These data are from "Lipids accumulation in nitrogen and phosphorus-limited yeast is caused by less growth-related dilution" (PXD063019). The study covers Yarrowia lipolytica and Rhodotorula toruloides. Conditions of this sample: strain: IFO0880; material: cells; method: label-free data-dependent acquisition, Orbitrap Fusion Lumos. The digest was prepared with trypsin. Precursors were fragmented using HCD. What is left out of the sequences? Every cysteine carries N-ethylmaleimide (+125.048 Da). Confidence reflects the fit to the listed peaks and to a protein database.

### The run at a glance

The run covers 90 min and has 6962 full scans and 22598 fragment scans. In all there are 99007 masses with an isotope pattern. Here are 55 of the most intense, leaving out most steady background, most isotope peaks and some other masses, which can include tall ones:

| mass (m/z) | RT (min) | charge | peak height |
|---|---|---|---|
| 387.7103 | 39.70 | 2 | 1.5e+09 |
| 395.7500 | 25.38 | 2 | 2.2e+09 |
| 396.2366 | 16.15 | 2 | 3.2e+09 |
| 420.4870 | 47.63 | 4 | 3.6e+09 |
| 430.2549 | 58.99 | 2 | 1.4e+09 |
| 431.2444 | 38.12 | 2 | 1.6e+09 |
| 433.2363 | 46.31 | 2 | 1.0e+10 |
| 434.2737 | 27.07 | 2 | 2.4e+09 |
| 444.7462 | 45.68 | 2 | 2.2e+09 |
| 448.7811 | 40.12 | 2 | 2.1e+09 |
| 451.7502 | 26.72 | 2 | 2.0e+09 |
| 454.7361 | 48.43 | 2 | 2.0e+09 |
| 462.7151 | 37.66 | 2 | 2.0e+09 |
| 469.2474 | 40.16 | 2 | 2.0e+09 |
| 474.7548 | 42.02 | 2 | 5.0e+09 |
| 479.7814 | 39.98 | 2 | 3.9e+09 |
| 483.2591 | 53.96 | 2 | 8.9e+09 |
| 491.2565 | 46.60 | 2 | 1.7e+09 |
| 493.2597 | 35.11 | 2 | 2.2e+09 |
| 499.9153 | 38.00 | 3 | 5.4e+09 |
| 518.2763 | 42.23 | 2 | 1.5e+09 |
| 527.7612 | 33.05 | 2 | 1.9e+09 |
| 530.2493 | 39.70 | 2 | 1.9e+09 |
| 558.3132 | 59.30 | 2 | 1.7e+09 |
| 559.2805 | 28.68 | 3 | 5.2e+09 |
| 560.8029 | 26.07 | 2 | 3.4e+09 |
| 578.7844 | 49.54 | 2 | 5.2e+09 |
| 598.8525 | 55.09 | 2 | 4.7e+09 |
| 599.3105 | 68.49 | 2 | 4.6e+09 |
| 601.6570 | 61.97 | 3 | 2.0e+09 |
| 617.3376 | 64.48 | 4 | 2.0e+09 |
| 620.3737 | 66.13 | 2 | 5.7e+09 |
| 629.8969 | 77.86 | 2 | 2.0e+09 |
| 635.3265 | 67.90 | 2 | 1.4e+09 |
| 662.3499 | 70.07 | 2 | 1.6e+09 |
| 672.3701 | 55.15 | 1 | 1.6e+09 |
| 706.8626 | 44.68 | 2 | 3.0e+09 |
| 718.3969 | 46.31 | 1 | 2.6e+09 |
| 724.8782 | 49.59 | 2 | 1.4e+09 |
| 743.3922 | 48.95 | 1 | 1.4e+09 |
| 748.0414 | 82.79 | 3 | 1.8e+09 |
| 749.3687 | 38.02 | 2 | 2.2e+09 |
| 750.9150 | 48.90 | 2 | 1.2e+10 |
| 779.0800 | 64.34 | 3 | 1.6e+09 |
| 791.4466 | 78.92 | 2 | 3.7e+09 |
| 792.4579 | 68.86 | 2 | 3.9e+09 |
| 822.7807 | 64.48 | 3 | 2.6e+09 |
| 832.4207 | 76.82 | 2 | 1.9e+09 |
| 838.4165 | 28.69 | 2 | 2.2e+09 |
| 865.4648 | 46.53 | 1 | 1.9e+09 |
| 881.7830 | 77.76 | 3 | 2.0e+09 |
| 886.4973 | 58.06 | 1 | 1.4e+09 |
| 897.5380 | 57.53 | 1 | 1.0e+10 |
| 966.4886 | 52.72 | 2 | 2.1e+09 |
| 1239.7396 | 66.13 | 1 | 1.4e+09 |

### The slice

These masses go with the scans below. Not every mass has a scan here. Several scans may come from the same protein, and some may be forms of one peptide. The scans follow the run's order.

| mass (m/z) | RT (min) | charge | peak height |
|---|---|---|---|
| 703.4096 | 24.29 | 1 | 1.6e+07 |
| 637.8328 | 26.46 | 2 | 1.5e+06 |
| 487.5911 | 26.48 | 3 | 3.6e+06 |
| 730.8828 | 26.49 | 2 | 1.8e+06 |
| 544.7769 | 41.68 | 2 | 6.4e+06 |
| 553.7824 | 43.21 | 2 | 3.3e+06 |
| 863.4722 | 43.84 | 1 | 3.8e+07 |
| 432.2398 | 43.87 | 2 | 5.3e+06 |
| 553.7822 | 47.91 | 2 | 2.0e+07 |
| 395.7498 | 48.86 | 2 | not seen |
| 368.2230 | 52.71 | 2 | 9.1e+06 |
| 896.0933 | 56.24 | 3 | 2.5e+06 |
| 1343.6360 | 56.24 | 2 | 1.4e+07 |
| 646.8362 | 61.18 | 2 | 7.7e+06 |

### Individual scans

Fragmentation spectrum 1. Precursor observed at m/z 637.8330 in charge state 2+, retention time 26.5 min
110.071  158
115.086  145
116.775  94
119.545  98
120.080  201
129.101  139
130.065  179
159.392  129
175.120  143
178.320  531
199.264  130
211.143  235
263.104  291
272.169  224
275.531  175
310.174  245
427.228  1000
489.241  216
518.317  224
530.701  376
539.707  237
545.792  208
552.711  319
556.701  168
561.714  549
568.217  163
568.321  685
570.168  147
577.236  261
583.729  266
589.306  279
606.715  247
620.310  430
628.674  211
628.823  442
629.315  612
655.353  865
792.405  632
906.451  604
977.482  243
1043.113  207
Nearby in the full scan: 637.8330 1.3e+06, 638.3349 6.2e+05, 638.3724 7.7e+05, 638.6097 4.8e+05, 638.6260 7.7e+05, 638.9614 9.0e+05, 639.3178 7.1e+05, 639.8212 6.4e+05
Explained peaks:
175.120: y1 +R
272.169: y2 +P
568.321: y5 +PAQ
655.353: y6 +S
792.405: y7 +H
906.451: y8 +N
977.482: y9 +A
489.241: y9++
545.792: y10++ +L
589.306: y11++ +S
620.310: b6
628.823: precursor-H2O++
629.315: precursor-NH3++
110.071: immonium H
Match: PSLANHSPAQPR
Certainty: secure
Alternatives: nothing close

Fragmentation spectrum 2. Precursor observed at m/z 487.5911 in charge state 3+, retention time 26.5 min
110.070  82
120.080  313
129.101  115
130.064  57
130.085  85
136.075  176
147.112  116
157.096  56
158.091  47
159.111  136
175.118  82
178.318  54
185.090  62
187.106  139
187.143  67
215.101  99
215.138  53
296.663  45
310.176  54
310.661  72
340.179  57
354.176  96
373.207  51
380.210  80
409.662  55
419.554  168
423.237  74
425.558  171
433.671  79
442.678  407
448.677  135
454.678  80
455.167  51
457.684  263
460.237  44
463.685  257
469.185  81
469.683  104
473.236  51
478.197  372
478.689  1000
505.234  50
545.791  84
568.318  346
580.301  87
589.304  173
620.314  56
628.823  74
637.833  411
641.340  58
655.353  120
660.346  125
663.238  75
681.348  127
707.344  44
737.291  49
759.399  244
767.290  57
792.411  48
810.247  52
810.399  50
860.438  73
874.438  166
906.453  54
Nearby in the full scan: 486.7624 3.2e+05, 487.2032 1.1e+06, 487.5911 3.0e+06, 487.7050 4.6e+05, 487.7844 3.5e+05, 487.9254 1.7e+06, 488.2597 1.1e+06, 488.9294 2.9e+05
Compared with scan 1, this peptide measures about 186.10 Da heavier. The two peak together, so the shorter may have broken off the longer in the ion source. The peaks in common include that scan's y1, y5, y6, y7, y8, y10++ and y11++.
Explained peaks:
175.118: y1 +R
568.318: y5
655.353: y6 +S
792.411: y7 +H
906.453: y8 +N
545.791: y10++ +LA
589.304: y11++ +S
637.833: y12++ +P
425.558: y12+++
681.348: y13++ +S
187.106: b2 +VS
158.091: y1-NH3
580.301: y11-H2O++
628.823: y12-H2O++
159.111: a2
620.314: PSLANH internal
110.070: immonium H
Match: VSPSLANHSPAQPR
Certainty: secure
Alternatives: nothing close

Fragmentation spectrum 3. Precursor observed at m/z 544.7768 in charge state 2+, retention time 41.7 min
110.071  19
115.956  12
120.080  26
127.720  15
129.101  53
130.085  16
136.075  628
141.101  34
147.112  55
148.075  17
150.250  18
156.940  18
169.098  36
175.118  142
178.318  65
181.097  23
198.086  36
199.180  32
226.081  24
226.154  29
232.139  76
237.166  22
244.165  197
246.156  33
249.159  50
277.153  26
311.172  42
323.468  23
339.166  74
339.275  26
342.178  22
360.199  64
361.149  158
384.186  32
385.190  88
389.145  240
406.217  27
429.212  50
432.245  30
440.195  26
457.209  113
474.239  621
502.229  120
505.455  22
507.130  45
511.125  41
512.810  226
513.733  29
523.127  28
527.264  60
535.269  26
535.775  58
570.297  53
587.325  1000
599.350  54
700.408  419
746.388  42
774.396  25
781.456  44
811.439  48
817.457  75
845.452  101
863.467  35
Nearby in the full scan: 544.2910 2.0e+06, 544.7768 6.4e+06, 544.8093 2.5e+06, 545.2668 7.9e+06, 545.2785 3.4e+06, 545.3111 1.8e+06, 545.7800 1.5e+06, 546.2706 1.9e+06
Explained peaks:
175.118: y1 +R
246.156: y2 +A
360.199: y3 +N
474.239: y4 +N
587.325: y5 +L
700.408: y6 +L
863.467: y7 +Y
432.245: y7++
226.081: b3 +D[Dehydrated]GA
389.145: b4 +Y
502.229: b5 +L
457.209: y4-NH3
570.297: y5-NH3
198.086: a3
361.149: a4
535.775: precursor-H2O++
249.159: YL-CO internal
277.153: YL internal
342.178: LNN internal
136.075: immonium Y
Match: D[Dehydrated]GAYLLNNAR
Certainty: probable
Alternatives: nothing close

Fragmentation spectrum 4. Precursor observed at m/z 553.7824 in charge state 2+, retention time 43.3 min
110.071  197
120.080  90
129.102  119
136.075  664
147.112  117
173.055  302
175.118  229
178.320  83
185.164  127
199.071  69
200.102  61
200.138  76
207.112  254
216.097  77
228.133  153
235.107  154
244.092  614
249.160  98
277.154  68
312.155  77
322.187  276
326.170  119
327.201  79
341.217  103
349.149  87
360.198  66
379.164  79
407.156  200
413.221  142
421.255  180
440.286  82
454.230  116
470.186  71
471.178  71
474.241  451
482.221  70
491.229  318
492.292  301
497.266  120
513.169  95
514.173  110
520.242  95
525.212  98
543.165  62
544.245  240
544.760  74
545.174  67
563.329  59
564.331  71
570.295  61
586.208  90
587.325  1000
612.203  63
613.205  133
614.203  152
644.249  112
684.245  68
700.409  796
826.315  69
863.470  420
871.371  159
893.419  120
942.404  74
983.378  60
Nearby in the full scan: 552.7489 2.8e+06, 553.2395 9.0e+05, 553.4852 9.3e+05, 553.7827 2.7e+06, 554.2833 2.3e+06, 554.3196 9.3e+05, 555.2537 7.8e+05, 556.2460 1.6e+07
Compared with scan 3, the neutral mass is about 18.01 Da heavier. Recurring here: that scan's y1, y3, y4, y5, y6 and y7. Shifted by that mass: scan 3's b3 to 244.092, b4 to 407.156, b5 to 520.242.
Explained peaks:
175.118: y1 +R
360.198: y3 +NA
474.241: y4 +N
587.325: y5 +L
700.409: y6 +L
863.470: y7 +Y
173.055: b2 +DG
244.092: b3 +A
407.156: b4 +Y
520.242: b5 +L
570.295: y5-NH3
216.097: a3
200.138: LN-CO internal
207.112: AY-CO internal
228.133: LN internal
235.107: AY internal
249.160: YL-CO internal
277.154: YL internal
341.217: LLN internal
136.075: immonium Y
Match: DGAYLLNNAR
Certainty: secure
Alternatives: nothing close

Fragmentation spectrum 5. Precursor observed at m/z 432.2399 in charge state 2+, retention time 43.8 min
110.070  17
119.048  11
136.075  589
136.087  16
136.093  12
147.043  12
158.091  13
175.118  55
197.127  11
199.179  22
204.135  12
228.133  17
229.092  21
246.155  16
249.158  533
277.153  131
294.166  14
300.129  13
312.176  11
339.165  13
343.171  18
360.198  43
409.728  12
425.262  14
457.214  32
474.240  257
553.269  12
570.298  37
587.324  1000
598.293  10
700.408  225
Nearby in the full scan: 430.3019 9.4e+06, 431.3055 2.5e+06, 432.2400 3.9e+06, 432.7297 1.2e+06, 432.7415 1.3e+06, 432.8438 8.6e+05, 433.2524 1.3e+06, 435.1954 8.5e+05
Relative to scan 4, this peptide measures about 243.09 Da lighter. The peaks in common include scan 4's y1, y3, y4, y5 and y6. Shifted by that mass: scan 4's b5 to 277.153 (b2 here).
Explained peaks:
175.118: y1 +R
246.155: y2 +A
360.198: y3 +N
474.240: y4 +N
587.324: y5 +L
294.166: y5++
700.408: y6 +L
277.153: b2 +YL
158.091: y1-NH3
343.171: y3-NH3
457.214: y4-NH3
570.298: y5-NH3
249.158: a2
228.133: LN internal
229.092: NN internal
300.129: NNA internal
136.075: immonium Y
Match: YLLNNAR
Certainty: secure
Alternatives: nothing close

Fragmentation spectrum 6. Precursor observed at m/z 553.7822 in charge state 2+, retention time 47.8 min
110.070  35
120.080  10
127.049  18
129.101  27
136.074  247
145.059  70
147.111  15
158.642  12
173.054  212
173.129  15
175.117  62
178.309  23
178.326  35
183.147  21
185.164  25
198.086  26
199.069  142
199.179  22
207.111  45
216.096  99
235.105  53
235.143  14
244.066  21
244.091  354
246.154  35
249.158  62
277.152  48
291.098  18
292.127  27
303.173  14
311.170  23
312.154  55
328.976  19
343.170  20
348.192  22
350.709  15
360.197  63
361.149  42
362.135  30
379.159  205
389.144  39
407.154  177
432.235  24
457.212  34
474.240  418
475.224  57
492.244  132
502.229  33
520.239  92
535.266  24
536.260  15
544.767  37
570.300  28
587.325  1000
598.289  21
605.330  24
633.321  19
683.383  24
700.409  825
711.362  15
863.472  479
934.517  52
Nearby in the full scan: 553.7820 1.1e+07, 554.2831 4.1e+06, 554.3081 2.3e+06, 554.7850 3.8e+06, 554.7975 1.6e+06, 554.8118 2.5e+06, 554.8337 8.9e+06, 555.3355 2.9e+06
Same precursor as scan 4, but 5 min later. Recurring here: that scan's b4, b5, y1, y3, y4, y5, y6 and y7.
Explained peaks:
175.117: y1 +R
246.154: y2 +A
360.197: y3 +N
474.240: y4 +N
587.325: y5 +L
700.409: y6 +L
350.709: y6++
863.472: y7 +Y
432.235: y7++
934.517: y8 +A
173.054: b2 +DG
244.091: b3 +A
407.154: b4 +Y
520.239: b5 +L
633.321: b6 +L
343.170: y3-NH3
457.212: y4-NH3
570.300: y5-NH3
683.383: y6-NH3
389.144: b4-H2O
502.229: b5-H2O
145.059: a2
216.096: a3
379.159: a4
492.244: a5
605.330: a6
544.767: precursor-H2O++
207.111: AY-CO internal
235.105: AY internal
249.158: YL-CO internal
277.152: YL internal
292.127: GAY internal
348.192: AYL internal
136.074: immonium Y
Match: DGAYLLNNAR
Certainty: secure
Alternatives: nothing close

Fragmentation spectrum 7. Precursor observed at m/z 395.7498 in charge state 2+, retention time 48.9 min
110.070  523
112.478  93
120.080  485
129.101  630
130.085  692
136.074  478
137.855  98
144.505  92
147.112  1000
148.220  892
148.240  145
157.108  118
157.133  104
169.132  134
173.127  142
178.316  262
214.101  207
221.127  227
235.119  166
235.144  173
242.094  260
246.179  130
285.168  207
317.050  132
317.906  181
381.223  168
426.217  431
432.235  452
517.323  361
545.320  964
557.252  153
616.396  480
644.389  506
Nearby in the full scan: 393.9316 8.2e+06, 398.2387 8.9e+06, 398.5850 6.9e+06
Explained peaks: none
Match: no peptide assigned

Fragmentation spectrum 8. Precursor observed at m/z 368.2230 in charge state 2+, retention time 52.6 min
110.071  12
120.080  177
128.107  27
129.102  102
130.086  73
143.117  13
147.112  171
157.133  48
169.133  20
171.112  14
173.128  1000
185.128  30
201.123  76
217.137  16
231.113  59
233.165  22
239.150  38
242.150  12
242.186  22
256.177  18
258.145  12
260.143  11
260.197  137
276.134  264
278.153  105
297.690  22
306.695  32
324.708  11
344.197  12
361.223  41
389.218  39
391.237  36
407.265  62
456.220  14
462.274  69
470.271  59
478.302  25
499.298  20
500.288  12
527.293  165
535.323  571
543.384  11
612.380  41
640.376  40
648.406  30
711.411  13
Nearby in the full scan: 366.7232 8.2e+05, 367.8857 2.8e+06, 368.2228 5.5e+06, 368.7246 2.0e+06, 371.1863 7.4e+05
Explained peaks:
147.112: y1 +K
260.197: y2 +L
407.265: y3 +F
478.302: y4 +A
535.323: y5 +G
648.406: y6 +L
324.708: y6++
201.123: b2 +SL
258.145: b3 +G
129.102: y1-H2O
130.086: y1-NH3
242.186: y2-H2O
173.128: a2
143.117: LG-CO internal
171.112: LG internal
242.150: LGA internal
276.134: GAF internal
389.218: LGAF internal
120.080: immonium F
Match: SLGAFLK
Certainty: secure
Alternatives: nothing close

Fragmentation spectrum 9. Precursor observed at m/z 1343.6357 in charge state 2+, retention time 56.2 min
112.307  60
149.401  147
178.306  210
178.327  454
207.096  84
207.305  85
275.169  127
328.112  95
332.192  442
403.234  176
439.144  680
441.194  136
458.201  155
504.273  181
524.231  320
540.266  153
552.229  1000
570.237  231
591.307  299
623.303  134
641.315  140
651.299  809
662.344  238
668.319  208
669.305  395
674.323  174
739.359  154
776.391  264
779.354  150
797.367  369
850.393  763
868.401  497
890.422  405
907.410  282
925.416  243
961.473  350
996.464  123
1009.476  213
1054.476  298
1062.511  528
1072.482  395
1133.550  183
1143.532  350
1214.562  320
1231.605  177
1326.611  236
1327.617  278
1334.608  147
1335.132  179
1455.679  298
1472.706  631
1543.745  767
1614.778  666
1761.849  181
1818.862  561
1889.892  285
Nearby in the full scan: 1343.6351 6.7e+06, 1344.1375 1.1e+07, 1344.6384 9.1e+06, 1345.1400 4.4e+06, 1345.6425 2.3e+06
Explained peaks:
275.169: y3 +GAK
332.192: y4 +G
403.234: y5 +A
504.273: y6 +T
591.307: y7 +S
662.344: y8 +A
776.391: y9 +N
890.422: y10 +N
961.473: y11 +A
1062.511: y12 +T
1133.550: y13 +A
1472.706: y16 +QPN
1543.745: y17 +A
1614.778: y18 +A
1761.849: y19 +F
1818.862: y20 +G
1889.892: y21 +A
1009.476: y22++ +Q
570.237: b5
669.305: b6 +V
797.367: b7 +Q
868.401: b8 +A
925.416: b9 +G
1072.482: b10 +F
1143.532: b11 +A
1214.562: b12 +A
1327.617: y15-NH3
1455.679: y16-NH3
439.144: b4-H2O
552.229: b5-H2O
651.299: b6-H2O
779.354: b7-H2O
850.393: b8-H2O
907.410: b9-H2O
1054.476: b10-H2O
641.315: a6
1334.608: precursor-H2O++
1335.132: precursor-NH3++
328.112: PDD internal
441.194: PDDL internal
540.266: PDDLV internal
668.319: PDDLVQ internal
Match: EPDDLVQAGFAAQPNATANNASTAGGAK
Certainty: secure
Alternatives: nothing close

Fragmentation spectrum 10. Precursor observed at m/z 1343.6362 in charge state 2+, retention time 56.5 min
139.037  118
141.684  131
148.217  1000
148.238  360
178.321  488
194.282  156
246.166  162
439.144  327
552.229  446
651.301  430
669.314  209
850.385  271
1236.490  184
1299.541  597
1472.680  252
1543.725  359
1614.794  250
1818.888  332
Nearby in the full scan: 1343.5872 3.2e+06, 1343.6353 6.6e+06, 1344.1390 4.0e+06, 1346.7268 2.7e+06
Same precursor as scan 9 and at about the same time. Shared peaks include scan 9's b6, y18 and y20.
Explained peaks:
1614.794: y18
1818.888: y20 +GF
669.314: b6
552.229: b5-H2O
651.301: b6-H2O
Match: EPDDLVQAGFAAQPNATANNASTAGGAK
Certainty: uncertain
Alternatives: nothing close

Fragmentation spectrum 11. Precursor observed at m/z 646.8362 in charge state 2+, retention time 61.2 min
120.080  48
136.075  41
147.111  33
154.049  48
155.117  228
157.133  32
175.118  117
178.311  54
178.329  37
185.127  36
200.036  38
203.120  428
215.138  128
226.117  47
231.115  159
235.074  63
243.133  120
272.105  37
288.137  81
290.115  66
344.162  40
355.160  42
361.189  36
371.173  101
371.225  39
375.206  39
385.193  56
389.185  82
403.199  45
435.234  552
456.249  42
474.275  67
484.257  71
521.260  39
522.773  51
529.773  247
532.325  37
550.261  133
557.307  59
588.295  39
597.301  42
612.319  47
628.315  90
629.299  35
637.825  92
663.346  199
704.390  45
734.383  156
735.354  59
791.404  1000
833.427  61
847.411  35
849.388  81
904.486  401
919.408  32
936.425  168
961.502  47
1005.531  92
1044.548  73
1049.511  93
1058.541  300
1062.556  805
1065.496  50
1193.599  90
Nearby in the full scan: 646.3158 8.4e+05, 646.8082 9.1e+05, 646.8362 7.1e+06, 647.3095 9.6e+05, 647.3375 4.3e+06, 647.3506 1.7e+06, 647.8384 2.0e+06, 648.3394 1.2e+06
Explained peaks:
175.118: y1 +R
435.234: y3 +PY
550.261: y4 +D
663.346: y5 +I
734.383: y6 +A
791.404: y7 +G
904.486: y8 +L
1005.531: y9 +T
1062.556: y10 +G
1193.599: y11 +M
597.301: y11++
231.115: b2 +VM
288.137: b3 +G
389.185: b4 +T
1044.548: y10-H2O
522.773: y10-H2O++
588.295: y11-H2O++
371.173: b4-H2O
484.257: b5-H2O
612.319: b7-H2O
203.120: a2
361.189: a4
637.825: precursor-H2O++
157.133: AI-CO internal
185.127: AI internal
215.138: TL internal
272.105: MGT-H2O internal
290.115: MGT internal
403.199: MGTL internal
136.075: immonium Y
Match: VMGTLGAIDPYR
Certainty: secure
Alternatives: nothing close

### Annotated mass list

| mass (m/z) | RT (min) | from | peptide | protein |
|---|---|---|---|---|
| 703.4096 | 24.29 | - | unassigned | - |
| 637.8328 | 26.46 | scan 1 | PSLANHSPAQPR | Cell wall surface anchor family protein (A0A0K3CNQ7) |
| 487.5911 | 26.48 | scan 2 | VSPSLANHSPAQPR | Cell wall surface anchor family protein (A0A0K3CNQ7) |
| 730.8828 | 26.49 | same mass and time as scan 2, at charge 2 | VSPSLANHSPAQPR | Cell wall surface anchor family protein (A0A0K3CNQ7) |
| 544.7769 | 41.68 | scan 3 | D[Dehydrated]GAYLLNNAR | BY PROTMAP: gi|472588379|gb|EMS25851.1| D-3-phosphoglycerate dehydrogenase [Rhodosporidium toruloides NP11] gi|647396169|emb|CDR38192.1| RHTO0S03e05512g1_1 [Rhodosporidium toruloides] (A0A0K3C567) |
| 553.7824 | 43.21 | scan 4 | DGAYLLNNAR | BY PROTMAP: gi|472588379|gb|EMS25851.1| D-3-phosphoglycerate dehydrogenase [Rhodosporidium toruloides NP11] gi|647396169|emb|CDR38192.1| RHTO0S03e05512g1_1 [Rhodosporidium toruloides] (A0A0K3C567) |
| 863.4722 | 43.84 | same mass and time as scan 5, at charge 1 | YLLNNAR | BY PROTMAP: gi|472588379|gb|EMS25851.1| D-3-phosphoglycerate dehydrogenase [Rhodosporidium toruloides NP11] gi|647396169|emb|CDR38192.1| RHTO0S03e05512g1_1 [Rhodosporidium toruloides] (A0A0K3C567) |
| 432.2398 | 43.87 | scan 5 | YLLNNAR | BY PROTMAP: gi|472588379|gb|EMS25851.1| D-3-phosphoglycerate dehydrogenase [Rhodosporidium toruloides NP11] gi|647396169|emb|CDR38192.1| RHTO0S03e05512g1_1 [Rhodosporidium toruloides] (A0A0K3C567) |
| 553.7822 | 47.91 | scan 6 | DGAYLLNNAR | BY PROTMAP: gi|472588379|gb|EMS25851.1| D-3-phosphoglycerate dehydrogenase [Rhodosporidium toruloides NP11] gi|647396169|emb|CDR38192.1| RHTO0S03e05512g1_1 [Rhodosporidium toruloides] (A0A0K3C567) |
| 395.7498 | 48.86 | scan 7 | unassigned | - |
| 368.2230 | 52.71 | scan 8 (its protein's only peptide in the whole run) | SLGAFLK | Transcription initiation factor TFIID subunit 2 (A0A0K3CME8) (rests on one peptide) |
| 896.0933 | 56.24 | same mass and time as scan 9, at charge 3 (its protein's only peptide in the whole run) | EPDDLVQAGFAAQPNATANNASTAGGAK | Cytokine-induced anti-apoptosis inhibitor 1, Fe-S biogenesis-domain containing protein (A0A2T0AFS9) (rests on one peptide) |
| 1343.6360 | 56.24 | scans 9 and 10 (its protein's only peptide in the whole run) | EPDDLVQAGFAAQPNATANNASTAGGAK | Cytokine-induced anti-apoptosis inhibitor 1, Fe-S biogenesis-domain containing protein (A0A2T0AFS9) (rests on one peptide) |
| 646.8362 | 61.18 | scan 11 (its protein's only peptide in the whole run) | VMGTLGAIDPYR | Serine/threonine-protein kinase TOR (A0A0K3C9A5) (rests on one peptide) |

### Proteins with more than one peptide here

- Scans 1 and 2: 2 peptides of Cell wall surface anchor family protein (FGENESH: predicted gene_12.136, A0A0K3CNQ7). These scans cover residues 154-167 of its 1423 residues.
- Scans 3, 4, 5 and 6: 2 peptides of BY PROTMAP: gi|472588379|gb|EMS25851.1| D-3-phosphoglycerate dehydrogenase [Rhodosporidium toruloides NP11] gi|647396169|emb|CDR38192.1| RHTO0S03e05512g1_1 [Rhodosporidium toruloides] (FGENESH: predicted gene_1.640, A0A0K3C567). These scans cover residues 295-304 of its 483 residues.